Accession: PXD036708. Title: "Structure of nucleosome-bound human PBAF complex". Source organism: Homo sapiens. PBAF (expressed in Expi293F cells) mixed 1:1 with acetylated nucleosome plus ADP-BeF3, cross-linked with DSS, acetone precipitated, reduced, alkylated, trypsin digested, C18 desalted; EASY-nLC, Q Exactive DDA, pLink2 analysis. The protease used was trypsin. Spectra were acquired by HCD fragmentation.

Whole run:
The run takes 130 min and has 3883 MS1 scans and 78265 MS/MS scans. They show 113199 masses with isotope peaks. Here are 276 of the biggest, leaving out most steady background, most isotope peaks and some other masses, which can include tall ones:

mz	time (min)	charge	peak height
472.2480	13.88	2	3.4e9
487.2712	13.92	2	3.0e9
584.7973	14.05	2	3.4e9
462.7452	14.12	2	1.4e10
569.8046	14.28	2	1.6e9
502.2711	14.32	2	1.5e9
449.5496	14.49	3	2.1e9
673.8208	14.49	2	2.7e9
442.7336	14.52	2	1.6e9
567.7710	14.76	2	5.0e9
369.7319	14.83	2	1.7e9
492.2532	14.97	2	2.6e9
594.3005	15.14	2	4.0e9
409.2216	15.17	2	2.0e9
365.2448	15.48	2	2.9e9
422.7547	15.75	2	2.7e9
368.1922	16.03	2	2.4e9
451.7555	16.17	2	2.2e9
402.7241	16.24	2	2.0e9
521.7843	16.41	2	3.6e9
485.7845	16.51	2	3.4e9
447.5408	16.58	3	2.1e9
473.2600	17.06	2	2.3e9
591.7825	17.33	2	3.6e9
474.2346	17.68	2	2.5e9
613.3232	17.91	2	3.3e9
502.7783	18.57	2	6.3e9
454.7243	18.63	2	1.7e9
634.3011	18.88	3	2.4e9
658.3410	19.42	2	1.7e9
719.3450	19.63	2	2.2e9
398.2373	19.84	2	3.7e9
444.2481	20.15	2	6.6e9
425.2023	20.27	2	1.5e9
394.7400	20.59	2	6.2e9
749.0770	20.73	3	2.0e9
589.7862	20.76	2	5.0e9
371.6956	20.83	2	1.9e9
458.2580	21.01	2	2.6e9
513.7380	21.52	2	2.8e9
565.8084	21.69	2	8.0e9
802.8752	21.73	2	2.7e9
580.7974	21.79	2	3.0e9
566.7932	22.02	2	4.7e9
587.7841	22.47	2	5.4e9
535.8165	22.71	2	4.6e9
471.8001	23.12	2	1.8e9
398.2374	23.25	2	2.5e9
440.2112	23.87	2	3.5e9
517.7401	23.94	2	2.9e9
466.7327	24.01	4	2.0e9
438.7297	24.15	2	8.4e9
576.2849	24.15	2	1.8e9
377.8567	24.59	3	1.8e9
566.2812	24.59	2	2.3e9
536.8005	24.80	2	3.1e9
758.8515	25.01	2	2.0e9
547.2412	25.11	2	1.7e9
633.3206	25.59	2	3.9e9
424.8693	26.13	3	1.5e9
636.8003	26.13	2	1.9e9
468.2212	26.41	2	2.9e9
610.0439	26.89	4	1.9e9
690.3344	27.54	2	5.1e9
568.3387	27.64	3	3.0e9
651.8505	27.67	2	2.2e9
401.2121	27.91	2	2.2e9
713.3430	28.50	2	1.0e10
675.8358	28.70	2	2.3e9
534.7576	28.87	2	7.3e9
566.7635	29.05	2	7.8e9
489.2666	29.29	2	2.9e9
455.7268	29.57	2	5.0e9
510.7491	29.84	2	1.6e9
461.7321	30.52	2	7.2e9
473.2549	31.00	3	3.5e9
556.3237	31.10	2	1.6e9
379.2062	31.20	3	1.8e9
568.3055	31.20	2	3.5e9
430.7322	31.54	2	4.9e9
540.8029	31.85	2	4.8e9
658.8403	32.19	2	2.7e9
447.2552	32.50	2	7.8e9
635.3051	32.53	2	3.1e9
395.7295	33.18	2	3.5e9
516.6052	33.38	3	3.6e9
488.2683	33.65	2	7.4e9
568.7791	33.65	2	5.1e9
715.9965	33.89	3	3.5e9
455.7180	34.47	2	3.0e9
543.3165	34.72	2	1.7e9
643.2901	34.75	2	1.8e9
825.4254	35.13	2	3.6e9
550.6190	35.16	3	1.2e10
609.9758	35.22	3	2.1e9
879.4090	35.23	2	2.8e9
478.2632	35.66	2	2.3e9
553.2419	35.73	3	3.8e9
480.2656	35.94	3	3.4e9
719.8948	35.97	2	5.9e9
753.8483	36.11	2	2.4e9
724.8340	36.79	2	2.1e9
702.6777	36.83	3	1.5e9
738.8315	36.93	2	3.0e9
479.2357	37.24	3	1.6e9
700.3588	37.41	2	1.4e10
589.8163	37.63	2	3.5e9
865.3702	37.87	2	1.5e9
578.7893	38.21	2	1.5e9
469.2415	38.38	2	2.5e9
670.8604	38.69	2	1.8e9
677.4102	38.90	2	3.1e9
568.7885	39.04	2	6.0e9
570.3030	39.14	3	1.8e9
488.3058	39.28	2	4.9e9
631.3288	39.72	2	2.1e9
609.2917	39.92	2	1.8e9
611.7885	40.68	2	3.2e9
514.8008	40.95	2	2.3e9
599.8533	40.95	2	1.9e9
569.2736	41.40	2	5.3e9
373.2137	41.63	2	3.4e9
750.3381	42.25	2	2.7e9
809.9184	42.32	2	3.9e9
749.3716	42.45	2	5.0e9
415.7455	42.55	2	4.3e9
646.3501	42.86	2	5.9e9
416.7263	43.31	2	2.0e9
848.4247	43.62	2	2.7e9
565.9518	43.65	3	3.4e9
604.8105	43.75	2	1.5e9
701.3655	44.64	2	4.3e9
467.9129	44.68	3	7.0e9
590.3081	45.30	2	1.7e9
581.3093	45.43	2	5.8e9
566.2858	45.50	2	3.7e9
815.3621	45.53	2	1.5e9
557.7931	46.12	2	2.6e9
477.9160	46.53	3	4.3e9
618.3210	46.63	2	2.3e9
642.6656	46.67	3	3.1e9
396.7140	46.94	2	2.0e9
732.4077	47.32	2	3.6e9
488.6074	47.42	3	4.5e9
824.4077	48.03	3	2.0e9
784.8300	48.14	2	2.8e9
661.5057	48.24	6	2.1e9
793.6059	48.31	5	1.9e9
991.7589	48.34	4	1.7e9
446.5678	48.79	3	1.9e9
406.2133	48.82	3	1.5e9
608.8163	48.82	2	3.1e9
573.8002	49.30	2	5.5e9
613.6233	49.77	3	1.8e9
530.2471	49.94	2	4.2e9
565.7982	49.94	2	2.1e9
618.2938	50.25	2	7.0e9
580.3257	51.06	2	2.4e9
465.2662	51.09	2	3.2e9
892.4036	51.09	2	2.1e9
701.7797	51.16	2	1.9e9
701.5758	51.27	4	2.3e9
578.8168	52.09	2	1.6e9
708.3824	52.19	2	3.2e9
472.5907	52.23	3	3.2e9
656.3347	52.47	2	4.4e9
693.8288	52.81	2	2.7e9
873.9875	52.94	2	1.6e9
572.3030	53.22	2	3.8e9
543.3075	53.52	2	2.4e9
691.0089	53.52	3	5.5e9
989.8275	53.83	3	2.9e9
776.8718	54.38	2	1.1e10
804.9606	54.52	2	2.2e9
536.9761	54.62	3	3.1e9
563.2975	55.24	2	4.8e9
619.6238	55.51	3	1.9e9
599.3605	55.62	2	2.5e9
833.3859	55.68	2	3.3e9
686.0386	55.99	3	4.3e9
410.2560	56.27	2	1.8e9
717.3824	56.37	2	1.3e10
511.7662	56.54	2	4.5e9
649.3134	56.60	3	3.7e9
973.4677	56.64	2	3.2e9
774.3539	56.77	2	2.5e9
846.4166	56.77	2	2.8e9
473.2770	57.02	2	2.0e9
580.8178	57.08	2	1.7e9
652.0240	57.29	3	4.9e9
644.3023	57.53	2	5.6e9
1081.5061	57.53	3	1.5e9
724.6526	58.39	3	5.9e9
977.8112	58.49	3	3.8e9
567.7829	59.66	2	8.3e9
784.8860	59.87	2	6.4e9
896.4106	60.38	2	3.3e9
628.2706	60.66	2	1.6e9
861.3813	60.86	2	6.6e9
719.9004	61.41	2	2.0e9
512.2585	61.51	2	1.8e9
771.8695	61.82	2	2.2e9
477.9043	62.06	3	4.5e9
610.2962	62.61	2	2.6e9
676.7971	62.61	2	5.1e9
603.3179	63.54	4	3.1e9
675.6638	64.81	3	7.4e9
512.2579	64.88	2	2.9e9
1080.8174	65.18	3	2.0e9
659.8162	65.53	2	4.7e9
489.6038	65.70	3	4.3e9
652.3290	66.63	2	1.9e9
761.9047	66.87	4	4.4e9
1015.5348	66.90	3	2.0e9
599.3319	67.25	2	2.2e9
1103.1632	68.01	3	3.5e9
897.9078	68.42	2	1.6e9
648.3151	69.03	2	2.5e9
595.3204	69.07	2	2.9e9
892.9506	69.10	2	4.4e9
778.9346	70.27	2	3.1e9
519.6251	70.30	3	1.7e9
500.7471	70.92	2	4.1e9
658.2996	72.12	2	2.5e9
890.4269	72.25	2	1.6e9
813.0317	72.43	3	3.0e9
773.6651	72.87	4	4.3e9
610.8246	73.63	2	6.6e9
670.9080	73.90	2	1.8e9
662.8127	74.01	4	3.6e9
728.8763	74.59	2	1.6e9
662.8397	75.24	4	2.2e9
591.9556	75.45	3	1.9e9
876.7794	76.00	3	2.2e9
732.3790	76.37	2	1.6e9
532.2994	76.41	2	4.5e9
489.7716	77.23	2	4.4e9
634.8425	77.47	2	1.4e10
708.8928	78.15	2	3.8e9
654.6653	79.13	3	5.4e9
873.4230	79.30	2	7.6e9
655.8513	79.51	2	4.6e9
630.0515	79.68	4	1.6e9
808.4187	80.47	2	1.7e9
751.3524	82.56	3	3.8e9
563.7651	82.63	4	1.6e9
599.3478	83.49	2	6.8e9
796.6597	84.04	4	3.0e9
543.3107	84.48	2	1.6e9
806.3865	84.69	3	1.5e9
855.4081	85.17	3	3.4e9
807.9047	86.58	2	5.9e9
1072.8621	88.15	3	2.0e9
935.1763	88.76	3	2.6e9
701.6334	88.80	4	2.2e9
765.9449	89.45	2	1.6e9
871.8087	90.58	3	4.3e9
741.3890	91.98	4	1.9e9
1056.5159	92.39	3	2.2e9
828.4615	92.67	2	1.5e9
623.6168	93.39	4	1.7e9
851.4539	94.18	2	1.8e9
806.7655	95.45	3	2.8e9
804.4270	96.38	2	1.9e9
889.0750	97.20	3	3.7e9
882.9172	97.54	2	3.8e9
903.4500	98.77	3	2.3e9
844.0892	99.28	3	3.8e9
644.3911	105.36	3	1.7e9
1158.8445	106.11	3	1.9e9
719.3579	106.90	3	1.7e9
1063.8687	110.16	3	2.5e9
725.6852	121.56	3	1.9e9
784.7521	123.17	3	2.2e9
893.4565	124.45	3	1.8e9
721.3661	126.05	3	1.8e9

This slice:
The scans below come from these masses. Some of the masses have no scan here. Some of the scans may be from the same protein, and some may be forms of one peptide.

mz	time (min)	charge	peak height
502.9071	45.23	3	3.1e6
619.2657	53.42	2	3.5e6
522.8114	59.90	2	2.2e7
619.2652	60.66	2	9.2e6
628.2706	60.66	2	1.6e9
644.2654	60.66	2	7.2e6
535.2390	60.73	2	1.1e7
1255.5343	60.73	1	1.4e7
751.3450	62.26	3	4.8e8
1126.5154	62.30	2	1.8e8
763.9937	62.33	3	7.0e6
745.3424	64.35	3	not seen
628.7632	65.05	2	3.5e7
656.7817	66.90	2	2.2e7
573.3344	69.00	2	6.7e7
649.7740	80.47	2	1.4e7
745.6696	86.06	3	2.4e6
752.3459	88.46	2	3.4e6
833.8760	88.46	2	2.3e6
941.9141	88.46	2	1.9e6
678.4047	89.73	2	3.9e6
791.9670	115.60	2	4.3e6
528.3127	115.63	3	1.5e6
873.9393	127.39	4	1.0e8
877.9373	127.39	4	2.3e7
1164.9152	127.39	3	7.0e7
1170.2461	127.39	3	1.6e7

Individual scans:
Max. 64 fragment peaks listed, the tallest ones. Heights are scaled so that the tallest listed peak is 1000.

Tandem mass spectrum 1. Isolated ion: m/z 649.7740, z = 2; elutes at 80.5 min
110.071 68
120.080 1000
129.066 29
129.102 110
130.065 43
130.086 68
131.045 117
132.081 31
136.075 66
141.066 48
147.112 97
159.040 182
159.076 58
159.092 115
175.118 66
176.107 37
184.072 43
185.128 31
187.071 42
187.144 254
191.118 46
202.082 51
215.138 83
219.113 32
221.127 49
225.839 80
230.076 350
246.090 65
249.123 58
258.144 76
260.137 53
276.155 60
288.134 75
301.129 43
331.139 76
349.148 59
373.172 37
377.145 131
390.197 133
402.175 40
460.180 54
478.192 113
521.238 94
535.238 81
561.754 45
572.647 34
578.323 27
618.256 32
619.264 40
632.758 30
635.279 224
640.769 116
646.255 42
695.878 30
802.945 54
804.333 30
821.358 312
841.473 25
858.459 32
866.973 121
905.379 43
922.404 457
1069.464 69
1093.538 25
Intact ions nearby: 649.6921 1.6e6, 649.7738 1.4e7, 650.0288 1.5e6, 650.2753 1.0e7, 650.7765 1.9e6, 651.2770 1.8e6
Potential peptides:
#1 [+43.0058]-DAFTWNMNEK, very likely, 90%
Protein: SWI/SNF-related matrix-associated actin-dependent regulator of chromatin subfamily B member 1 (SMARCB1, Q12824)
Identified fragments: 120.080: F immonium, 129.102: y1-H2O, 130.086: y1-NH3, 131.045: a1, 147.112: y1, 159.040: b1, 159.092: W immonium, 191.118: internal-AF-CO, 202.082: a2, 219.113: internal-AF, 221.127: internal-FT-CO, 230.076: b2, 246.090: internal-NM, 249.123: internal-FT, 258.144: y2-H2O, 260.137: internal-TW-CO, 276.155: y2, 288.134: internal-TW, 301.129: internal-WN, 349.148: a3, 373.172: y3-NH3, 377.145: b3, 390.197: y3, 402.175: y6-H2O 2+, 460.180: b4-H2O, 478.192: b4, 521.238: y4, 535.238: y8 2+, 561.754: y9-H2O 2+, 618.256: y5-NH3, 635.279: y5, 640.769: precursor-H2O 2+, 646.255: b5-H2O, 804.333: y6-NH3, 821.358: y6, 905.379: y7-NH3, 922.404: y7, 1069.464: y8

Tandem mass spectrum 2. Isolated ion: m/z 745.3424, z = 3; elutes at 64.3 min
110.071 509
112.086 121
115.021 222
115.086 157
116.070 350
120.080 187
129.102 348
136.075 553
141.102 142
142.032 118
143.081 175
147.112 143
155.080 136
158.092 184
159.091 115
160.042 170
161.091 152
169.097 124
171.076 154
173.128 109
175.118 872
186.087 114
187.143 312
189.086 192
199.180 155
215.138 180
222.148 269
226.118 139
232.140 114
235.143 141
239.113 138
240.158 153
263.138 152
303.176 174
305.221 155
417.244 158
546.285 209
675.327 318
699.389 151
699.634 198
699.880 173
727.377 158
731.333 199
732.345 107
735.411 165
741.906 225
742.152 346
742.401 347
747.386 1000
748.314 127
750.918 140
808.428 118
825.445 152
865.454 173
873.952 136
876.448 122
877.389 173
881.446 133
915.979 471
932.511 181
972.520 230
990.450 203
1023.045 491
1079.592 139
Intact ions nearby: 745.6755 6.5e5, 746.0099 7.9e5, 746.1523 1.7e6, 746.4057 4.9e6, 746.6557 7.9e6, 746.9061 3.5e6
Potential peptides:
#1 QQIESYPTD[-18.0106]SILEDQSDQR, long shot, 10%
#2 QQIESYPT[-18.0106]DSILEDQSDQR, long shot, 10%
#3 QQIESYPTDS[-18.0106]ILEDQSDQR, long shot, 10%
#4 QQIES[-18.0106]YPTDSILEDQSDQR, long shot, 5%
Protein: SWI/SNF-related matrix-associated actin-dependent regulator of chromatin subfamily B member 1 (SMARCB1, Q12824), if the peptide is right
Identified fragments (top candidate): 112.086: R-NH3 immonium, 136.075: Y immonium, 158.092: y1-NH3, 175.118: y1, 239.113: b2-H2O, 303.176: y2, 731.333: b6-H2O, 748.314: y6, 990.450: y8

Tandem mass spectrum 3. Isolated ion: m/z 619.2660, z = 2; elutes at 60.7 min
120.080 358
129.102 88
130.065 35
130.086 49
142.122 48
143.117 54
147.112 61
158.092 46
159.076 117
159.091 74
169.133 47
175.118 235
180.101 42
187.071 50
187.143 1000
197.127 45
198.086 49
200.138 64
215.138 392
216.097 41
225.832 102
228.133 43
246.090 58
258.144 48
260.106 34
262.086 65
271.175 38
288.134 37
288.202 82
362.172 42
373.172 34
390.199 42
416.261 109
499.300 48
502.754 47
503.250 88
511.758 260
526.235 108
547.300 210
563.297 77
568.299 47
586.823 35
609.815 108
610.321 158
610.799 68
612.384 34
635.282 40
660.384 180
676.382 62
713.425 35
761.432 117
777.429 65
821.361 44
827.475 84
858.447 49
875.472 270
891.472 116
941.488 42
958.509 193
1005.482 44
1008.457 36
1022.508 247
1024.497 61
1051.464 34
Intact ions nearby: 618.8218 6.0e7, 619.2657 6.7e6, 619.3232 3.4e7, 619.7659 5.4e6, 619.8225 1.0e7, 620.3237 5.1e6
Against scan 1, the neutral mass is about 61.02 Da lighter. The peaks in common include scan 1's y1, y3, y5 and y6.
Potential peptides:
#1 DAFT[-18.0106]WNMNEK, likely, 70%
Protein: SWI/SNF-related matrix-associated actin-dependent regulator of chromatin subfamily B member 1 (SMARCB1, Q12824), if the peptide is right
Identified fragments: 120.080: F immonium, 129.102: y1-H2O, 130.086: y1-NH3, 147.112: y1, 159.076: a2, 159.091: W immonium, 187.071: b2, 258.144: y2-H2O, 373.172: y3-NH3, 390.199: y3, 526.235: y8 2+, 635.282: y5, 821.361: y6, 1051.464: y8

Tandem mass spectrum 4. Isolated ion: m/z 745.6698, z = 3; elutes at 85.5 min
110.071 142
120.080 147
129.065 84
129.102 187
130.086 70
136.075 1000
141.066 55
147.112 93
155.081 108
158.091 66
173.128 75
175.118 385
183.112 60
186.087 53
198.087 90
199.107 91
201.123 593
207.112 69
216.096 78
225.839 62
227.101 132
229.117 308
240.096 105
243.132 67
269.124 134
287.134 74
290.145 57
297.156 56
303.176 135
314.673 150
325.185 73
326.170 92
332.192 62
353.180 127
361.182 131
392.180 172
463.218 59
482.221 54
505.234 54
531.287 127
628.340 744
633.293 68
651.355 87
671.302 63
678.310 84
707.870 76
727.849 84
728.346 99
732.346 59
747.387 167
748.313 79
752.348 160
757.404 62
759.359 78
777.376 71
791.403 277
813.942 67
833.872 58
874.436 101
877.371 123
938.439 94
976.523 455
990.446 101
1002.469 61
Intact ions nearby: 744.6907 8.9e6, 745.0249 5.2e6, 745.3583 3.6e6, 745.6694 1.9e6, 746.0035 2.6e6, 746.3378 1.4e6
Potential peptides:
#1 [-17.0265]-QQIESYPTDSILEDQSDQR, near certain, 99%
Protein: SWI/SNF-related matrix-associated actin-dependent regulator of chromatin subfamily B member 1 (SMARCB1, Q12824)
Identified fragments: 136.075: Y immonium, 158.091: y1-NH3, 175.118: y1, 240.096: b2, 303.176: y2, 325.185: a3, 353.180: b3, 482.221: b4, 505.234: y4, 633.293: y5, 748.313: y6, 752.348: y13 2+, 833.872: y14 2+, 877.371: y7, 990.446: y8
Further peaks fit a co-eluting peptide: DLYANTVLSGGTTM[+15.9949]YPGIADR, charge 3, m/z 744.35; its peaks: 229.117: b2, 290.145: y2, 361.182: y3, 392.180: b3, 463.218: b4, 531.287: y5, 628.340: y6, 678.310: b6, 777.376: b7, 791.403: y7, 938.439: y8

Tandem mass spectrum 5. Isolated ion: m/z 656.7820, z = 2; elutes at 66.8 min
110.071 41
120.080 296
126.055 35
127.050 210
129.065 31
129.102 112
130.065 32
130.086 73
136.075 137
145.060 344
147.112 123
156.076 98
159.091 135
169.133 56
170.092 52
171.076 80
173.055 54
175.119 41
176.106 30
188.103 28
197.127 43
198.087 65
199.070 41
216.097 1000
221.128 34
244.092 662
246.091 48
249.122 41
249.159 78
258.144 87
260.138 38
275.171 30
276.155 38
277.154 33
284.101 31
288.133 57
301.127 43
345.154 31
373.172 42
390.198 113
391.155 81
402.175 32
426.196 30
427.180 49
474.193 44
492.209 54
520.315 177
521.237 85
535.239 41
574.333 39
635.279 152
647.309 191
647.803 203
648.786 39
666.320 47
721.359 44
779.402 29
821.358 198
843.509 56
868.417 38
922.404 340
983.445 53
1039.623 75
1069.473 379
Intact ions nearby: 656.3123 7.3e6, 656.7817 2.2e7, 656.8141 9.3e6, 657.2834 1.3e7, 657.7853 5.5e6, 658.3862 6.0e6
Relative to scan 1, the neutral mass is about 14.02 Da heavier. Shared peaks include scan 1's y2, y3, y4, y5, y6, y7, y8 and y8 2+. Shifted by that mass: that scan's b1 to 173.055, b2 to 244.092, b3 to 391.155, b4 to 492.209.
Potential peptides:
#1 [+57.0215]-DAFTWNMNEK, likely, 80%
#2 D[+57.0215]AFTWNMNEK, long shot, 10%
Protein: SWI/SNF-related matrix-associated actin-dependent regulator of chromatin subfamily B member 1 (SMARCB1, Q12824)
Identified fragments (top candidate): 120.080: F immonium, 129.102: y1-H2O, 130.086: y1-NH3, 145.060: a1, 147.112: y1, 159.091: W immonium, 173.055: b1, 216.097: a2, 221.128: internal-FT-CO, 244.092: b2, 246.091: internal-NM, 249.122: internal-FT, 258.144: y2-H2O, 260.138: internal-TW-CO, 276.155: y2, 288.133: internal-TW, 301.127: internal-WN, 373.172: y3-NH3, 390.198: y3, 391.155: b3, 402.175: y6-H2O 2+, 474.193: b4-H2O, 492.209: b4, 521.237: y4, 535.239: y8 2+, 635.279: y5, 821.358: y6, 922.404: y7, 1069.473: y8

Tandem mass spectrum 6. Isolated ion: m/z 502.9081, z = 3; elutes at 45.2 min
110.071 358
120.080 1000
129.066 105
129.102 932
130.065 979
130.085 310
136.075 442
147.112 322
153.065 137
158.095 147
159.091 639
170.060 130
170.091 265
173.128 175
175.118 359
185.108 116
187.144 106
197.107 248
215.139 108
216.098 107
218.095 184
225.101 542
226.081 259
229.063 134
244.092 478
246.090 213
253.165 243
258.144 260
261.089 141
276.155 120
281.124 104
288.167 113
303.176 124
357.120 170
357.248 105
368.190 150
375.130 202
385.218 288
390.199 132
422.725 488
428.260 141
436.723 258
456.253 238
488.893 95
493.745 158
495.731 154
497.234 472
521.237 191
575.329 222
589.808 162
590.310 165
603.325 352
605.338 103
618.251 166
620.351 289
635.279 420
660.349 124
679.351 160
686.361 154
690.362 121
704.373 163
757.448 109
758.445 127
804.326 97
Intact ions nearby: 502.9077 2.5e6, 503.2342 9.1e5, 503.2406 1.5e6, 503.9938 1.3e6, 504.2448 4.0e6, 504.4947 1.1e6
Against scan 1, the neutral mass is about 208.17 Da heavier. Recurring here: that scan's y1, y2, y3, y4 and y5. Moved by the same mass: scan 1's b4 to 686.361 (b6 here).
Potential peptides:
#1 LRDAFT[-18.0106]WNMNEK, very likely, 85%
Protein: SWI/SNF-related matrix-associated actin-dependent regulator of chromatin subfamily B member 1 (SMARCB1, Q12824)
Identified fragments: 120.080: F immonium, 129.102: y1-H2O, 130.085: y1-NH3, 147.112: y1, 159.091: W immonium, 253.165: b2-NH3, 258.144: y2-H2O, 276.155: y2, 357.120: internal-MNE-H2O, 368.190: b3-NH3, 375.130: internal-MNE, 385.218: b3, 390.199: y3, 428.260: a4, 436.723: b7 2+, 456.253: b4, 493.745: b8 2+, 497.234: precursor-NH3 3+, 521.237: y4, 575.329: a5, 603.325: b5, 618.251: y5-NH3, 635.279: y5, 686.361: b6, 804.326: y6-NH3

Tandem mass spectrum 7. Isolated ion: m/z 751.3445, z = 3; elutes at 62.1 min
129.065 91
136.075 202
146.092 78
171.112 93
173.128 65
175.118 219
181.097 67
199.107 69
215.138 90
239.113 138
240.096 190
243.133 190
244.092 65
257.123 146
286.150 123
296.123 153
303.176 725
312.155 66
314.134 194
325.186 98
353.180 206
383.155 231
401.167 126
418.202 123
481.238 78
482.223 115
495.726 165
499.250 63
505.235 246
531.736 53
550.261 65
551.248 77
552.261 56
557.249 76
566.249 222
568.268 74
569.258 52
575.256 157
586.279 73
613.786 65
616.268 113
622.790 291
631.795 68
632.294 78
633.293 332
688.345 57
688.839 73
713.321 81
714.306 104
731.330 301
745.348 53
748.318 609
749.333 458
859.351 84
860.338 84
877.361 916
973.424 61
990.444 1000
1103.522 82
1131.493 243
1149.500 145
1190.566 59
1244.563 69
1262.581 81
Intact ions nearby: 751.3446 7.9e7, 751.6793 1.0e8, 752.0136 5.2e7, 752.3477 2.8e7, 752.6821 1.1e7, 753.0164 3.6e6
Compared with scan 4, the neutral mass is about 17.02 Da heavier. The peaks in common include that scan's y1, y2, y4, y5, y6, y7 and y8. Moved by the same mass: that scan's b2 to 257.123, b4 to 499.250.
Potential peptides:
#1 QQIESYPTDSILEDQSDQR, near certain, 99%
Protein: SWI/SNF-related matrix-associated actin-dependent regulator of chromatin subfamily B member 1 (SMARCB1, Q12824)
Identified fragments: 136.075: Y immonium, 171.112: internal-PT-CO, 175.118: y1, 181.097: internal-PT-H2O, 199.107: internal-PT, 215.138: internal-IE-CO, 239.113: b2-H2O, 240.096: b2-NH3, 243.133: internal-IE, 244.092: internal-DQ, 257.123: b2, 286.150: y2-NH3, 296.123: internal-PTD-H2O, 303.176: y2, 314.134: internal-PTD, 353.180: b3-NH3, 401.167: internal-PTDS, 418.202: y3, 481.238: b4-H2O, 482.223: b4-NH3, 495.726: y8 2+, 499.250: b4, 505.235: y4, 568.268: b5-H2O, 569.258: b5-NH3, 586.279: b5, 616.268: y5-NH3, 633.293: y5, 731.330: b6-H2O, 745.348: precursor-H2O 3+, 748.318: y6, 859.351: y7-H2O, 860.338: y7-NH3, 877.361: y7, 973.424: y8-NH3, 990.444: y8, 1103.522: y9, 1131.493: b10-H2O, 1149.500: b10, 1190.566: y10, 1244.563: b11-H2O, 1262.581: b11

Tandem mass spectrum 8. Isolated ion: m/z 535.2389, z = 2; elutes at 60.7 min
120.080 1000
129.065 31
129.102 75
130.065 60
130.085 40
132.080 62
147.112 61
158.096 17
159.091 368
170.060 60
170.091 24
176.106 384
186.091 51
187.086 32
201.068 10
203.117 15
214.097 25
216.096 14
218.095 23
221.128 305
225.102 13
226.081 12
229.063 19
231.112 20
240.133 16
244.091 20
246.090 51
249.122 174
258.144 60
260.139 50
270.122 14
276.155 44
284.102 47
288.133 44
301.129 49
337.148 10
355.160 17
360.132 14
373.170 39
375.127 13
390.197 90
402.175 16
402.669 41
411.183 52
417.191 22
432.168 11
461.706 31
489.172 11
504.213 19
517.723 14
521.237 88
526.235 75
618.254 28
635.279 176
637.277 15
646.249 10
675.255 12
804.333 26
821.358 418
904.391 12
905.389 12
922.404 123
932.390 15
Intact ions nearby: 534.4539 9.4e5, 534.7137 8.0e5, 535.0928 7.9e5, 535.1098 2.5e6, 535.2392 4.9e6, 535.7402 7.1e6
Against scan 1, this peptide measures about 229.07 Da lighter. The peaks in common include that scan's y1, y2, y3, y4, y5, y6 and y7. Shifted by that mass: that scan's b4 to 249.122 (b2 here).
Potential peptides:
#1 FTWNMNEK, near certain, 99%
Protein: SWI/SNF-related matrix-associated actin-dependent regulator of chromatin subfamily B member 1 (SMARCB1, Q12824)
Identified fragments: 120.080: F immonium, 129.102: y1-H2O, 130.085: y1-NH3, 147.112: y1, 159.091: W immonium, 216.096: internal-NE-CO, 218.095: internal-NM-CO, 221.128: a2, 226.081: internal-NE-H2O, 231.112: b2-H2O, 244.091: internal-NE, 246.090: internal-NM, 249.122: b2, 258.144: y2-H2O, 260.139: internal-TW-CO, 270.122: internal-TW-H2O, 276.155: y2, 288.133: internal-TW, 301.129: internal-WN, 360.132: internal-NMN, 373.170: y3-NH3, 390.197: y3, 402.175: y6-H2O 2+, 402.669: y6-NH3 2+, 411.183: y6 2+, 417.191: b3-H2O, 432.168: internal-WNM, 461.706: y7 2+, 489.172: internal-NMNE, 504.213: y4-NH3, 521.237: y4, 526.235: precursor-H2O 2+, 618.254: y5-NH3, 635.279: y5, 804.333: y6-NH3, 821.358: y6, 904.391: y7-H2O, 905.389: y7-H2O isotope, 922.404: y7

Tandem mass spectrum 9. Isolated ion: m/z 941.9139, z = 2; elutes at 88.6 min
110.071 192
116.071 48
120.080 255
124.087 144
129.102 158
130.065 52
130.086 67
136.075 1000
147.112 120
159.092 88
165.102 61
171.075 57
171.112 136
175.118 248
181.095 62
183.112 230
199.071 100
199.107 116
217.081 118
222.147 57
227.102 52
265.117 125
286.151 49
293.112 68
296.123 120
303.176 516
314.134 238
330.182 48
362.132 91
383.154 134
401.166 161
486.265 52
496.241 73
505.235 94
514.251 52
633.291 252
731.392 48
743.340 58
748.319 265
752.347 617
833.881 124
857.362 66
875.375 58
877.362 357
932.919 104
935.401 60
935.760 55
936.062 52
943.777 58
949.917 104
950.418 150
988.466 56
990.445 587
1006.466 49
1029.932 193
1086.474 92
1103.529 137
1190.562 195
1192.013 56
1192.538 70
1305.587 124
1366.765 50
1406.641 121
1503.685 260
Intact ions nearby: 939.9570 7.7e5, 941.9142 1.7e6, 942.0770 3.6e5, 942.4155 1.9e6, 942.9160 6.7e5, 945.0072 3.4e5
Against scan 7, the neutral mass is about 369.20 Da lighter. Shared peaks include scan 7's y2, y4, y5, y6, y7, y8, y9 and y10. Moved by the same mass: scan 7's b5 to 217.081 (b2 here).
Potential peptides:
#1 ESYPTDSILEDQSDQR, near certain, 99%
Protein: SWI/SNF-related matrix-associated actin-dependent regulator of chromatin subfamily B member 1 (SMARCB1, Q12824)
Identified fragments: 136.075: Y immonium, 171.112: internal-PT-CO, 175.118: y1, 181.095: internal-PT-H2O, 199.071: b2-H2O, 199.107: internal-PT, 217.081: b2, 286.151: y2-NH3, 296.123: internal-PTD-H2O, 303.176: y2, 314.134: internal-PTD, 362.132: b3-H2O, 401.166: internal-PTDS, 505.235: y4, 514.251: internal-PTDSI, 633.291: y5, 743.340: y13-H2O 2+, 748.319: y6, 752.347: y13 2+, 833.881: y14 2+, 875.375: b8-H2O, 877.362: y7, 988.466: b9-H2O, 990.445: y8, 1006.466: b9, 1103.529: y9, 1190.562: y10, 1305.587: y11, 1406.641: y12, 1503.685: y13

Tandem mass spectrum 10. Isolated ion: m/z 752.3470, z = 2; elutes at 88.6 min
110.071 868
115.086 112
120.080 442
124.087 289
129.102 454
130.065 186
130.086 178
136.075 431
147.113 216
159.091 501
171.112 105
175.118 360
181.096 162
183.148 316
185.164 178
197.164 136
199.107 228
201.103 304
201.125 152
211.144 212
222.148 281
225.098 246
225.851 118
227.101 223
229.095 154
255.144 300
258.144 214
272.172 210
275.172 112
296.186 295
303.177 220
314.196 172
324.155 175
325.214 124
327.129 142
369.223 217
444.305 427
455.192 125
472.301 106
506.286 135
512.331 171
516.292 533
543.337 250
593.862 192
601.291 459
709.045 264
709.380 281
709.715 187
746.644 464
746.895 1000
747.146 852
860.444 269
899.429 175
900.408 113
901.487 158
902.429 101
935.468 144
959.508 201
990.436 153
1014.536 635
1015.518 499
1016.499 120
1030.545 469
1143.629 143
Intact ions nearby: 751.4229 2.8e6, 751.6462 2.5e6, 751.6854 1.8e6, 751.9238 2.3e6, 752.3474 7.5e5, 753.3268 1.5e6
Potential peptides:
#1 PTDSILEDQSDQR, toss-up, 40%
Protein: SWI/SNF-related matrix-associated actin-dependent regulator of chromatin subfamily B member 1 (SMARCB1, Q12824), if the peptide is right
Identified fragments: 171.112: a2, 175.118: y1, 181.096: b2-H2O, 199.107: b2, 303.177: y2, 990.436: y8

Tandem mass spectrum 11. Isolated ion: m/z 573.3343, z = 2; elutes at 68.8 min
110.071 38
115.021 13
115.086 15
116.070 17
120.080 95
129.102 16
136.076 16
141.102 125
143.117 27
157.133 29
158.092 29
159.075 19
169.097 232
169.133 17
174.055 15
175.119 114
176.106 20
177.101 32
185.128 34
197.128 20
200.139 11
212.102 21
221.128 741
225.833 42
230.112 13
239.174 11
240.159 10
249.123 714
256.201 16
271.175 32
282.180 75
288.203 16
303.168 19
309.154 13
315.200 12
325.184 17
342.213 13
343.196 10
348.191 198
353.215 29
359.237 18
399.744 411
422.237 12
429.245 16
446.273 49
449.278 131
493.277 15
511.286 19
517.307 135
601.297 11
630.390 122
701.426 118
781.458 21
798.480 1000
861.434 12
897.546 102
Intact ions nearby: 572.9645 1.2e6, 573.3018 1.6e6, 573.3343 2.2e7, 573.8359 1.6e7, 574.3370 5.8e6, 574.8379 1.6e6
Potential peptides:
#1 TFVPAIASAIR, near certain, 99%
Protein: SWI/SNF-related matrix-associated actin-dependent regulator of chromatin subfamily B member 1 (SMARCB1, Q12824)
Identified fragments: 120.080: F immonium, 141.102: internal-PA-CO, 157.133: internal-AI-CO, 158.092: y1-NH3, 159.075: internal-AS, 169.097: internal-PA, 169.133: internal-VP-CO, 175.119: y1, 185.128: internal-AI, 197.128: internal-VP, 212.102: internal-ASA-H2O, 221.128: a2, 230.112: internal-ASA, 249.123: b2, 271.175: y2-NH3, 282.180: internal-PAI, 288.203: y2, 342.213: y3-NH3, 343.196: internal-AIAS, 348.191: b3, 353.215: internal-PAIA, 359.237: y3, 399.744: y8 2+, 429.245: y4-NH3, 446.273: y4, 449.278: y9 2+, 511.286: internal-PAIASA, 517.307: y5, 630.390: y6, 701.426: y7, 781.458: y8-NH3, 798.480: y8, 897.546: y9

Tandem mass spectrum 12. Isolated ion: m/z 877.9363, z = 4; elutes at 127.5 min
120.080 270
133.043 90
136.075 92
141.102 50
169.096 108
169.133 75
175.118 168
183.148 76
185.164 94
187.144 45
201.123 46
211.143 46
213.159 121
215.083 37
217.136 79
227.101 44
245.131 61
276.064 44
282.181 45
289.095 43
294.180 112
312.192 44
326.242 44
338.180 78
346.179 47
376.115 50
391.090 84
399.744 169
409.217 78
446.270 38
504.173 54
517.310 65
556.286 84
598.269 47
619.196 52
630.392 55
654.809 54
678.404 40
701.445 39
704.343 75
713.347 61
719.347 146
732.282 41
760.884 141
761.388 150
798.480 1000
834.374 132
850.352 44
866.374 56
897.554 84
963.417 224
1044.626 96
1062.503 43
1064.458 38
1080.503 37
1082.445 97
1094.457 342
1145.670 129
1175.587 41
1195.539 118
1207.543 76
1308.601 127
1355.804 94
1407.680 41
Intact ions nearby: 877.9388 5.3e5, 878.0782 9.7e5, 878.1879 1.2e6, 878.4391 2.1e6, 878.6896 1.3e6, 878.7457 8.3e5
Against scan 11, this peptide measures about 2363.06 Da heavier. Shared peaks include scan 11's y1, y4, y5, y6, y8, y8 2+ and y9.
Potential peptides:
#1 LMTPEM[+15.9949]FSEILC[+57.0215]DDLDLNPLTFVPAIASAIR, near certain, 98%
Protein: SWI/SNF-related matrix-associated actin-dependent regulator of chromatin subfamily B member 1 (SMARCB1, Q12824)
Identified fragments: 120.080: F immonium, 133.043: C(cam) immonium, 141.102: internal-PA-CO, 169.096: internal-PA, 175.118: y1, 183.148: internal-PL-CO, 211.143: internal-PL, 217.136: a2, 227.101: internal-PE, 245.131: b2, 276.064: internal-C[+57.0215]D, 282.181: internal-PAI, 294.180: internal-PLT-H2O, 312.192: internal-PLT, 346.179: b3, 391.090: internal-C[+57.0215]DD, 399.744: y8 2+, 446.270: y4, 504.173: internal-LC[+57.0215]DD, 517.310: y5, 630.392: y6, 678.404: y13 2+, 798.480: y8, 866.374: b7, 897.554: y9, 1044.626: y10, 1082.445: b9, 1145.670: y11, 1195.539: b10, 1308.601: b11, 1355.804: y13
Further peaks fit a co-eluting peptide: VLLFC[+57.0215]QMTSLMTIMEDYFAYR, charge 3, m/z 878.08; its peaks: 213.159: b2, 326.242: b3, 338.180: y2, 409.217: y3, 556.286: y4, 719.347: y5, 834.374: y6, 963.417: y7, 1094.457: y8, 1207.543: y9

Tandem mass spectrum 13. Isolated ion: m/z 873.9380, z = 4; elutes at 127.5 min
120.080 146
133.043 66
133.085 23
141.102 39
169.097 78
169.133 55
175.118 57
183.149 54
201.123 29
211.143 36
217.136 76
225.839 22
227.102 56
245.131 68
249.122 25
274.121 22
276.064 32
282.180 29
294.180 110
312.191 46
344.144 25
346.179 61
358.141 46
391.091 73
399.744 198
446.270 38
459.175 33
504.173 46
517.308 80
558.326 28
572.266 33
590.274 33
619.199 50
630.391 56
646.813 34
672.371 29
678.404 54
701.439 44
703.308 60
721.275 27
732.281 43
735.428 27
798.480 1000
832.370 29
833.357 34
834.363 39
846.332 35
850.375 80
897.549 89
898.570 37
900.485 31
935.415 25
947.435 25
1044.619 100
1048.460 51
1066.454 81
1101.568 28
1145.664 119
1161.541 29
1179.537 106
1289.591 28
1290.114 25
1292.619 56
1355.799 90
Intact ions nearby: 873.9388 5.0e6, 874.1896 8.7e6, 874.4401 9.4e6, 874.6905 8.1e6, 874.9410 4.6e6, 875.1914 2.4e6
Against scan 12, this peptide measures about 15.99 Da lighter. Shared peaks include that scan's y6, y8, y8 2+, y9, y10, y11, y13 and y13 2+. Shifted by that mass: scan 12's b7 to 850.375, b9 to 1066.454, b10 to 1179.537, b11 to 1292.619.
Potential peptides:
#1 LMTPEMFSEILC[+57.0215]DDLDLNPLTFVPAIASAIR, near certain, 99%
Protein: SWI/SNF-related matrix-associated actin-dependent regulator of chromatin subfamily B member 1 (SMARCB1, Q12824)
Identified fragments: 120.080: F immonium, 133.043: C(cam) immonium, 141.102: internal-PA-CO, 169.097: internal-PA, 175.118: y1, 183.149: internal-PL-CO, 211.143: internal-PL, 217.136: a2, 227.102: internal-PE, 245.131: b2, 249.122: internal-TF, 274.121: internal-LC[+57.0215], 276.064: internal-C[+57.0215]D, 282.180: internal-PAI, 294.180: internal-PLT-H2O, 312.191: internal-PLT, 344.144: internal-DDL, 346.179: b3, 358.141: internal-PEM, 391.091: internal-C[+57.0215]DD, 399.744: y8 2+, 446.270: y4, 504.173: internal-LC[+57.0215]DD, 517.308: y5, 558.326: internal-PLTFV, 630.391: y6, 678.404: y13 2+, 703.308: b6, 735.428: y14 2+, 798.480: y8, 832.370: b7-H2O, 850.375: b7, 897.549: y9, 1044.619: y10, 1066.454: b9, 1145.664: y11, 1179.537: b10, 1292.619: b11, 1355.799: y13

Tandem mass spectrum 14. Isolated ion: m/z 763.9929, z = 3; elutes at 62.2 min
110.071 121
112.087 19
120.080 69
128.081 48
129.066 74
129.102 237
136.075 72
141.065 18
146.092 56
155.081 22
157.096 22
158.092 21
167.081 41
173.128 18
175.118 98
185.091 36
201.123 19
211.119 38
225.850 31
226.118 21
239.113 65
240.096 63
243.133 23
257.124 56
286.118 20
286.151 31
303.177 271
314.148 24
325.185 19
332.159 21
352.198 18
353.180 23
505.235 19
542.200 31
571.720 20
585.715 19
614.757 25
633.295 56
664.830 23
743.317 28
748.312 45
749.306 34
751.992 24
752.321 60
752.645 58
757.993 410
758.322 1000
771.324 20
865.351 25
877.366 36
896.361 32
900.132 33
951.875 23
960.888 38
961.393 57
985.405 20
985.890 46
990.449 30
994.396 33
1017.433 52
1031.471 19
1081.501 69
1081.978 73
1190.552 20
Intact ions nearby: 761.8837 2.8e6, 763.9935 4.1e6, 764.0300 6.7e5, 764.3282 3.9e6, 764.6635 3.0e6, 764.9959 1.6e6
Relative to scan 7, this peptide measures about 37.95 Da heavier. Recurring here: scan 7's y1, y2, y4, y5, y6, y7, y8 and y10.
Potential peptides:
#1 QQIESYPTDSILEDQSDQR and a calcium ion in place of two protons (+37.947 Da), position not fixed by the fragments, very likely, 90%
Protein: SWI/SNF-related matrix-associated actin-dependent regulator of chromatin subfamily B member 1 (SMARCB1, Q12824)
Identified fragments: 112.087: R-NH3 immonium, 136.075: Y immonium, 158.092: y1-NH3, 173.128: internal-SI-CO, 175.118: y1, 201.123: internal-SI, 239.113: b2-H2O, 240.096: b2-NH3, 243.133: internal-IE, 257.124: b2, 286.151: y2-NH3, 303.177: y2, 352.198: b3-H2O, 353.180: b3-NH3, 505.235: y4, 633.295: y5, 748.312: y6, 757.993: precursor-H2O 3+, 758.322: precursor-NH3 3+, 771.324: y13 2+, 877.366: y7, 896.361: y15 2+, 951.875: y16-H2O 2+, 960.888: y16 2+, 961.393: y16 2+ isotope, 990.449: y8, 1017.433: y17 2+, 1190.552: y10

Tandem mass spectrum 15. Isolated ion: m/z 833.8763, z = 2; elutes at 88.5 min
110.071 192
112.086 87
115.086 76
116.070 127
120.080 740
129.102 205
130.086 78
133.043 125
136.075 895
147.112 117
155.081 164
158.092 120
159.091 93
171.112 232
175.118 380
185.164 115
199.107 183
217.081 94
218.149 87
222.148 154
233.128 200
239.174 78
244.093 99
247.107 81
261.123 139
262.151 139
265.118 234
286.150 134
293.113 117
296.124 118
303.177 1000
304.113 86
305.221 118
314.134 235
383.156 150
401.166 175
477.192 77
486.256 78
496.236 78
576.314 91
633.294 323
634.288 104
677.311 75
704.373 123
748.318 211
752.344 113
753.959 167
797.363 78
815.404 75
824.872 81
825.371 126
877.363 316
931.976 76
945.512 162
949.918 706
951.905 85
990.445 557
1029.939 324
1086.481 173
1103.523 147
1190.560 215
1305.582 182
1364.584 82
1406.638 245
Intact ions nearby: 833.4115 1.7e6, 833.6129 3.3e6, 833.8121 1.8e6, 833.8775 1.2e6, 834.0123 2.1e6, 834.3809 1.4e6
Relative to scan 9, this peptide measures about 216.08 Da lighter. The two peak together, so the shorter may have broken off the longer in the ion source. Shared peaks include that scan's y6, y7, y8, y9, y10, y11, y12 and y13 2+.
Potential peptides:
#1 YPTDSILEDQSDQR, near certain, 99%
Protein: SWI/SNF-related matrix-associated actin-dependent regulator of chromatin subfamily B member 1 (SMARCB1, Q12824)
Identified fragments: 112.086: R-NH3 immonium, 136.075: Y immonium, 158.092: y1-NH3, 171.112: internal-PT-CO, 175.118: y1, 199.107: internal-PT, 217.081: internal-TD, 233.128: a2, 244.093: internal-DQ, 261.123: b2, 286.150: y2-NH3, 296.124: internal-PTD-H2O, 303.177: y2, 304.113: internal-TDS, 314.134: internal-PTD, 401.166: internal-PTDS, 477.192: b4, 633.294: y5, 677.311: b6, 748.318: y6, 752.344: y13 2+, 824.872: precursor-H2O 2+, 825.371: precursor-NH3 2+, 877.363: y7, 990.445: y8, 1103.523: y9, 1190.560: y10, 1305.582: y11, 1364.584: b12, 1406.638: y12

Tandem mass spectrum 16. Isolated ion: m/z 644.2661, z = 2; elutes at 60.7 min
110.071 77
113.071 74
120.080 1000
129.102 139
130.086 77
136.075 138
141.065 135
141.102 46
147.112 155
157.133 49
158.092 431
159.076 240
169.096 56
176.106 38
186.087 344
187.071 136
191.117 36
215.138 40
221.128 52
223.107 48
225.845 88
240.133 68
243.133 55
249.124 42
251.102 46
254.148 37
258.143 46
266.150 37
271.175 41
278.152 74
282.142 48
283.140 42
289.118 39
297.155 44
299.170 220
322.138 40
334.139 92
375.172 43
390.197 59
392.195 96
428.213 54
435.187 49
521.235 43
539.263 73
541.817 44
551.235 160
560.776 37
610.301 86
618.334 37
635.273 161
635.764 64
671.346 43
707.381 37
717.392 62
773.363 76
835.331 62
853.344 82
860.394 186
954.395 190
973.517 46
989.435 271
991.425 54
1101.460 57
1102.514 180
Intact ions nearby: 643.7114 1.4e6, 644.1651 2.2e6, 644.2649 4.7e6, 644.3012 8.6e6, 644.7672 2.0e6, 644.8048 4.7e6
Against scan 1, this peptide measures about 11.02 Da lighter. The peaks in common include scan 1's y1, y3, y4 and y5.
Potential peptides:
#1 DAFTW[+31.9898]NMNEK, very likely, 90%
Protein: SWI/SNF-related matrix-associated actin-dependent regulator of chromatin subfamily B member 1 (SMARCB1, Q12824)
Identified fragments: 120.080: F immonium, 129.102: y1-H2O, 130.086: y1-NH3, 147.112: y1, 159.076: a2, 187.071: b2, 258.143: y2-H2O, 334.139: b3, 390.197: y3, 435.187: b4, 521.235: y4, 551.235: y8 2+, 635.273: y5, 835.331: y6-H2O, 853.344: y6, 954.395: y7, 1101.460: y8

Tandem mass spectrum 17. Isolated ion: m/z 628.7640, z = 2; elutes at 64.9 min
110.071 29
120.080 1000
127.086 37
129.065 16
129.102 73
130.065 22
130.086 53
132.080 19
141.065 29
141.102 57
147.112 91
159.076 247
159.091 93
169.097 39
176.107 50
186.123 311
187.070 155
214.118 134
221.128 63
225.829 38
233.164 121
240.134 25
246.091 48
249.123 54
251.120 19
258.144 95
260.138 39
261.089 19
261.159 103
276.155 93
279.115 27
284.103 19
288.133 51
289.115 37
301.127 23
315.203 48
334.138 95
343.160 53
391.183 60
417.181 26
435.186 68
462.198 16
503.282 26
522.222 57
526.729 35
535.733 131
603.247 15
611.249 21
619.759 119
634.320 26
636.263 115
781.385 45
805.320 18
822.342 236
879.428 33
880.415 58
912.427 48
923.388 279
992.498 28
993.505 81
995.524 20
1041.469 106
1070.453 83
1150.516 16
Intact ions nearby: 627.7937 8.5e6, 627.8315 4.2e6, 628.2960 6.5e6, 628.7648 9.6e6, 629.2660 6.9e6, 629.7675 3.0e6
Compared with scan 16, the neutral mass is about 31.00 Da lighter. Recurring here: scan 16's b2, b3, b4 and y1. Moved by the same mass, divided by the ion's charge: that scan's y6 to 822.342, y7 to 923.388, y8 to 1070.453, y8 2+ to 535.733.
Potential peptides:
#1 DAFTWNMN[+0.9840]EK, near certain, 99%
Protein: SWI/SNF-related matrix-associated actin-dependent regulator of chromatin subfamily B member 1 (SMARCB1, Q12824)
Identified fragments: 120.080: F immonium, 129.102: y1-H2O, 130.086: y1-NH3, 147.112: y1, 159.076: a2, 159.091: W immonium, 187.070: b2, 221.128: internal-FT-CO, 246.091: internal-NM, 249.123: internal-FT, 258.144: y2-H2O, 260.138: internal-TW-CO, 276.155: y2, 288.133: internal-TW, 301.127: internal-WN, 334.138: b3, 391.183: y3, 435.186: b4, 462.198: y7 2+, 522.222: y4, 526.729: y8-H2O 2+, 535.733: y8 2+, 619.759: precursor-H2O 2+, 636.263: y5, 805.320: y6-NH3, 822.342: y6, 923.388: y7, 1070.453: y8

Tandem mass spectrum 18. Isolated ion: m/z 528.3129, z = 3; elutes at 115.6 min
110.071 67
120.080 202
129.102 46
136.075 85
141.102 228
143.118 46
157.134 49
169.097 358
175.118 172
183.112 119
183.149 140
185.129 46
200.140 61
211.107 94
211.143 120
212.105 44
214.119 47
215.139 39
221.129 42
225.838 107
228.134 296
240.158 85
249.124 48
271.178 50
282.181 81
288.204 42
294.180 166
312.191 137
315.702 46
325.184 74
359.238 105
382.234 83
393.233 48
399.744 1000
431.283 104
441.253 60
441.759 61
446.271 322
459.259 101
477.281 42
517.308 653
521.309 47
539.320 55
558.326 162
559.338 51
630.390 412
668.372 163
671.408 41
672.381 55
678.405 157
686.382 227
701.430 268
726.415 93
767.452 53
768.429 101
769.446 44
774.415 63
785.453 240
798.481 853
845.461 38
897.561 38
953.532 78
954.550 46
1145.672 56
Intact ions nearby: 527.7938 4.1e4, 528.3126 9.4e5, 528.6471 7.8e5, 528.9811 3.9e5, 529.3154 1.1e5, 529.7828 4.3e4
Against scan 11, the neutral mass is about 437.26 Da heavier. Recurring here: that scan's y3, y4, y5, y6, y7, y8, y8 2+ and y9. Moved by the same mass: scan 11's b2 to 686.382 (b6 here), b3 to 785.453 (b7 here).
Potential peptides:
#1 LNPLTFVPAIASAIR, near certain, 99%
Protein: SWI/SNF-related matrix-associated actin-dependent regulator of chromatin subfamily B member 1 (SMARCB1, Q12824)
Identified fragments: 120.080: F immonium, 141.102: internal-PA-CO, 157.134: internal-AI-CO, 169.097: internal-PA, 175.118: y1, 183.149: internal-PL-CO, 185.129: internal-AI, 200.140: a2, 211.107: b2-NH3, 211.143: internal-PL, 215.139: internal-LT, 221.129: internal-TF-CO, 228.134: b2, 249.124: internal-TF, 271.178: y2-NH3, 282.181: internal-PAI, 288.204: y2, 294.180: internal-PLT-H2O, 312.191: internal-PLT, 315.702: y6 2+, 325.184: b3, 359.238: y3, 399.744: y8 2+, 446.271: y4, 459.259: internal-PLTF, 517.308: y5, 521.309: b5-H2O, 539.320: b5, 558.326: internal-PLTFV, 630.390: y6, 668.372: b6-H2O, 678.405: y13 2+, 686.382: b6, 701.430: y7, 726.415: y14-H2O 2+, 767.452: b7-H2O, 768.429: b7-NH3, 785.453: b7, 798.481: y8, 897.561: y9, 953.532: b9, 1145.672: y11

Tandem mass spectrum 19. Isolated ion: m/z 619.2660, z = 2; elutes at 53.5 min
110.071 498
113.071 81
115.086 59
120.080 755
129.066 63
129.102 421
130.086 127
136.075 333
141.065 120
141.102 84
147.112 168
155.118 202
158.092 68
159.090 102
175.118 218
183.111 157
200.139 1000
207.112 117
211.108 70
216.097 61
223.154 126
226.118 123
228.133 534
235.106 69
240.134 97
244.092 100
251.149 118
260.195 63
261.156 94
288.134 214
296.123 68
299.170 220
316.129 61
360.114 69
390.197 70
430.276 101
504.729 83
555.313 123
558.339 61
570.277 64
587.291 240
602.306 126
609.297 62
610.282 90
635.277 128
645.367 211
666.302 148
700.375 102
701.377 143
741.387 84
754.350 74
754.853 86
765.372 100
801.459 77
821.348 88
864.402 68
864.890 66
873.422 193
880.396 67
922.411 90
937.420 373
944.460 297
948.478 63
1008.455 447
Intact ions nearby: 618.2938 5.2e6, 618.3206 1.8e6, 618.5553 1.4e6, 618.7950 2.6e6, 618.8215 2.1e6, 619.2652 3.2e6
Relative to scan 6, this peptide measures about 269.19 Da lighter. Recurring here: scan 6's y1, y3 and y5.
Potential peptides:
#1 D[-18.0106]AFTWNMNEK, likely, 70%
Protein: SWI/SNF-related matrix-associated actin-dependent regulator of chromatin subfamily B member 1 (SMARCB1, Q12824), if the peptide is right
Identified fragments: 120.080: F immonium, 129.102: y1-H2O, 130.086: y1-NH3, 141.065: a2, 147.112: y1, 159.090: W immonium, 288.134: a3, 316.129: b3, 390.197: y3, 635.277: y5, 821.348: y6, 922.411: y7

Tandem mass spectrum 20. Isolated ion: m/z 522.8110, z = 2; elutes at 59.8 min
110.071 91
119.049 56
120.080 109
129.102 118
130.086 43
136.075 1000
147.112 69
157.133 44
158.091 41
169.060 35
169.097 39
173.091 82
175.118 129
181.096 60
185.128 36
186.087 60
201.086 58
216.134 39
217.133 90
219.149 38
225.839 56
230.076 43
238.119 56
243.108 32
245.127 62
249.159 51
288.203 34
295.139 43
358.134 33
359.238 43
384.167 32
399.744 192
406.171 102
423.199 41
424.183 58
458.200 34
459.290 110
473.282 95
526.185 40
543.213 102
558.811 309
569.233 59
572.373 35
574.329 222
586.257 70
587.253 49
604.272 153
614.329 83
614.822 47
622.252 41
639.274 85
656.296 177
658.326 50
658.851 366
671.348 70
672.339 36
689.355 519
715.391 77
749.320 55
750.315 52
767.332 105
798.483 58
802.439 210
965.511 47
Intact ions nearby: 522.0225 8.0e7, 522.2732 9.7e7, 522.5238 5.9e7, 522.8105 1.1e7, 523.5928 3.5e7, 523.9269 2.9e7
Relative to scan 11, the neutral mass is about 101.05 Da lighter. Shared peaks include that scan's y1, y2, y3, y8 and y8 2+.
Potential peptides:
#1 FVPAIASAIR, toss-up, 60%
Protein: SWI/SNF-related matrix-associated actin-dependent regulator of chromatin subfamily B member 1 (SMARCB1, Q12824), if the peptide is right
Identified fragments: 120.080: F immonium, 158.091: y1-NH3, 175.118: y1, 219.149: a2, 288.203: y2, 359.238: y3, 399.744: y8 2+, 798.483: y8

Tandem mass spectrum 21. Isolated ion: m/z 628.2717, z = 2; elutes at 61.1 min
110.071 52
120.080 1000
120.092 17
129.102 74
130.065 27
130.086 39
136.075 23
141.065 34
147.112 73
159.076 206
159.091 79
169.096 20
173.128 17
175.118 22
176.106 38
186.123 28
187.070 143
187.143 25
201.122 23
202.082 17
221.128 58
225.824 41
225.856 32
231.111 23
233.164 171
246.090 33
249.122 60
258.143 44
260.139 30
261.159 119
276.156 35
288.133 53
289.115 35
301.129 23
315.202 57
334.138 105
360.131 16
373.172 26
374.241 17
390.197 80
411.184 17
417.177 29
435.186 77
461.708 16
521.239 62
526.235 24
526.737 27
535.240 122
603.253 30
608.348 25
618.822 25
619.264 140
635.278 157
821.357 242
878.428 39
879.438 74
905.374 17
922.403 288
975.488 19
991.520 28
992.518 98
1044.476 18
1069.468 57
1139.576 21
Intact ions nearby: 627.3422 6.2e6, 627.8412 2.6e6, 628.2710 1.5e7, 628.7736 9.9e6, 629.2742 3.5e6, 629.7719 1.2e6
Against scan 17, this peptide measures about 0.98 Da lighter. Shared peaks include scan 17's b2, b3, b4, y1 and y2. Shifted by that mass: scan 17's y3 to 390.197, y4 to 521.239, y5 to 635.278, y6 to 821.357, y7 to 922.403.
Potential peptides:
#1 DAFTWNMNEK, near certain, 99%
Protein: SWI/SNF-related matrix-associated actin-dependent regulator of chromatin subfamily B member 1 (SMARCB1, Q12824)
Identified fragments: 120.080: F immonium, 129.102: y1-H2O, 130.086: y1-NH3, 147.112: y1, 159.076: a2, 159.091: W immonium, 187.070: b2, 221.128: internal-FT-CO, 231.111: internal-FT-H2O, 246.090: internal-NM, 249.122: internal-FT, 258.143: y2-H2O, 260.139: internal-TW-CO, 276.156: y2, 288.133: internal-TW, 301.129: internal-WN, 334.138: b3, 360.131: internal-NMN, 373.172: y3-NH3, 390.197: y3, 411.184: y6 2+, 417.177: b4-H2O, 435.186: b4, 461.708: y7 2+, 521.239: y4, 526.235: y8-H2O 2+, 526.737: y8-H2O 2+ isotope, 535.240: y8 2+, 603.253: b5-H2O, 619.264: precursor-H2O 2+, 635.278: y5, 821.357: y6, 905.374: y7-NH3, 922.403: y7, 1069.468: y8

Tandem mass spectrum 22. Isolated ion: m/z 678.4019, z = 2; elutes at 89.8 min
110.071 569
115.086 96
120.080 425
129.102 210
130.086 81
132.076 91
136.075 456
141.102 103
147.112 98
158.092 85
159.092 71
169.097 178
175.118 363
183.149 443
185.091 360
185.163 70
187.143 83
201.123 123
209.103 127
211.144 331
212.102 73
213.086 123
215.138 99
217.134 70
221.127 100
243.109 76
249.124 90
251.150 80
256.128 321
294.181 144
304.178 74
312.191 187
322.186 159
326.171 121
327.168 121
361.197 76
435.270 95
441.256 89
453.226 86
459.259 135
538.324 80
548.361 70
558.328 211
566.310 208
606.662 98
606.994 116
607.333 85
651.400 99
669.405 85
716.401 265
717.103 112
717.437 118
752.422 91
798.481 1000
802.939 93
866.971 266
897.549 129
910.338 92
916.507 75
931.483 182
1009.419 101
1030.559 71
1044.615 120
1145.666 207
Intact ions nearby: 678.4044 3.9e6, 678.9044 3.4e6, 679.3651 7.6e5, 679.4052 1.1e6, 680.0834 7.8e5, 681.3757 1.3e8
Relative to scan 11, the neutral mass is about 210.14 Da heavier. The peaks in common include that scan's y1, y8 and y9. Moved by the same mass: scan 11's b2 to 459.259 (b4 here), b3 to 558.328 (b5 here).
Potential peptides:
#1 PLTFVPAIASAIR, very likely, 90%
Protein: SWI/SNF-related matrix-associated actin-dependent regulator of chromatin subfamily B member 1 (SMARCB1, Q12824)
Identified fragments: 120.080: F immonium, 158.092: y1-NH3, 175.118: y1, 183.149: a2, 211.144: b2, 294.181: b3-H2O, 312.191: b3, 459.259: b4, 558.328: b5, 669.405: precursor-H2O 2+, 798.481: y8, 897.549: y9, 1044.615: y10, 1145.666: y11

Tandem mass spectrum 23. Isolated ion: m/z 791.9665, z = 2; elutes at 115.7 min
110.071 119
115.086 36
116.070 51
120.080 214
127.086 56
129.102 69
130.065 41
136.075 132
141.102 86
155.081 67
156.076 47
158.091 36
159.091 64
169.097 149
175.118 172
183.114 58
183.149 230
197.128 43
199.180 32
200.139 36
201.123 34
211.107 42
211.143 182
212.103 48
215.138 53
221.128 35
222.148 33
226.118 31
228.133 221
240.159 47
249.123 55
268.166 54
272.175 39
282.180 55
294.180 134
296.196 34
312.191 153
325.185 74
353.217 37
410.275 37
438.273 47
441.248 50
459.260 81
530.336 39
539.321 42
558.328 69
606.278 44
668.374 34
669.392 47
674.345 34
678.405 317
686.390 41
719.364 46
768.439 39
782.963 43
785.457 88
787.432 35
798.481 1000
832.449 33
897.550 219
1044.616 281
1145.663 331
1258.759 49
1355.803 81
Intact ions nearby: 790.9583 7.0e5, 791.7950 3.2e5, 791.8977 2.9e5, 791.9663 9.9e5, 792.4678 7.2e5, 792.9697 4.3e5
Same neutral mass as scan 18, at another charge and at about the same time. Shared peaks include scan 18's b5, b6, b7, y1, y8, y9, y11 and y13 2+.
Potential peptides:
#1 LNPLTFVPAIASAIR, near certain, 99%
Protein: SWI/SNF-related matrix-associated actin-dependent regulator of chromatin subfamily B member 1 (SMARCB1, Q12824)
Identified fragments: 120.080: F immonium, 141.102: internal-PA-CO, 158.091: y1-NH3, 169.097: internal-PA, 175.118: y1, 183.149: internal-PL-CO, 197.128: internal-VP, 200.139: a2, 211.107: b2-NH3, 211.143: internal-PL, 212.103: internal-NP, 215.138: internal-LT, 221.128: internal-TF-CO, 228.133: b2, 249.123: internal-TF, 268.166: internal-VPA, 282.180: internal-PAI, 294.180: internal-PLT-H2O, 312.191: internal-PLT, 325.185: b3, 353.217: internal-PAIA, 410.275: a4, 438.273: b4, 459.260: internal-PLTF, 539.321: b5, 558.328: internal-PLTFV, 668.374: b6-H2O, 669.392: y13-H2O 2+, 678.405: y13 2+, 686.390: b6, 782.963: precursor-H2O 2+, 785.457: b7, 798.481: y8, 897.550: y9, 1044.616: y10, 1145.663: y11, 1258.759: y12, 1355.803: y13

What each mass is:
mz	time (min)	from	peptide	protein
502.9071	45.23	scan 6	LRDAFT[-18.0106]WNMNEK	SMARCB1
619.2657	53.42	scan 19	D[-18.0106]AFTWNMNEK (uncertain)	SMARCB1, if the peptide is right
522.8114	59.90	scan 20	FVPAIASAIR (uncertain)	SMARCB1, if the peptide is right
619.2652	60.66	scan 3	DAFT[-18.0106]WNMNEK (uncertain)	SMARCB1, if the peptide is right
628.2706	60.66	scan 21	DAFTWNMNEK	SMARCB1
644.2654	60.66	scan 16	DAFTW[+31.9898]NMNEK	SMARCB1
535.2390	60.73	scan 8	FTWNMNEK	SMARCB1
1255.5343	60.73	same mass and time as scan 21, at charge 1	DAFTWNMNEK	SMARCB1
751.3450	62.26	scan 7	QQIESYPTDSILEDQSDQR	SMARCB1
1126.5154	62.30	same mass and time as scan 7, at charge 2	QQIESYPTDSILEDQSDQR	SMARCB1
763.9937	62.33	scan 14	QQIESYPTDSILEDQSDQR plus a calcium ion in place of two protons (+37.947 Da), site not determined	SMARCB1
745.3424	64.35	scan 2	QQIESYPTD[-18.0106]SILEDQSDQR (only a guess)	SMARCB1, if the peptide is right
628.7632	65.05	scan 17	DAFTWNMN[+0.9840]EK	SMARCB1
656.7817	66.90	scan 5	[+57.0215]-DAFTWNMNEK (site uncertain)	SMARCB1
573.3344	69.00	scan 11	TFVPAIASAIR	SMARCB1
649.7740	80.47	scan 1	[+43.0058]-DAFTWNMNEK	SMARCB1
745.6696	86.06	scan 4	[-17.0265]-QQIESYPTDSILEDQSDQR	SMARCB1
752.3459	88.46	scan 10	PTDSILEDQSDQR (only a guess)	SMARCB1, if the peptide is right
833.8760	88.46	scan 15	YPTDSILEDQSDQR	SMARCB1
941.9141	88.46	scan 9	ESYPTDSILEDQSDQR	SMARCB1
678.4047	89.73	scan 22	PLTFVPAIASAIR	SMARCB1
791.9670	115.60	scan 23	LNPLTFVPAIASAIR	SMARCB1
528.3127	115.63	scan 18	LNPLTFVPAIASAIR	SMARCB1
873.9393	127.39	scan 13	LMTPEMFSEILC[+57.0215]DDLDLNPLTFVPAIASAIR	SMARCB1
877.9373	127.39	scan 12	LMTPEM[+15.9949]FSEILC[+57.0215]DDLDLNPLTFVPAIASAIR	SMARCB1
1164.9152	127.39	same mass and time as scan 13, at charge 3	LMTPEMFSEILC[+57.0215]DDLDLNPLTFVPAIASAIR	SMARCB1
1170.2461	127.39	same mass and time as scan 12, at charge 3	LMTPEM[+15.9949]FSEILC[+57.0215]DDLDLNPLTFVPAIASAIR	SMARCB1

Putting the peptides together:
- Scans 1, 4, 5, 6, 7, 8, 9, 11, 12, 13, 14, 15, 16, 17, 18, 21, 22 and 23: 10 peptides of SWI/SNF-related matrix-associated actin-dependent regulator of chromatin subfamily B member 1 (SMARCB1, Q12824). These scans cover residues 200-261 of its 385 residues. Scans 2, 3, 10, 19 and 20 may belong here too.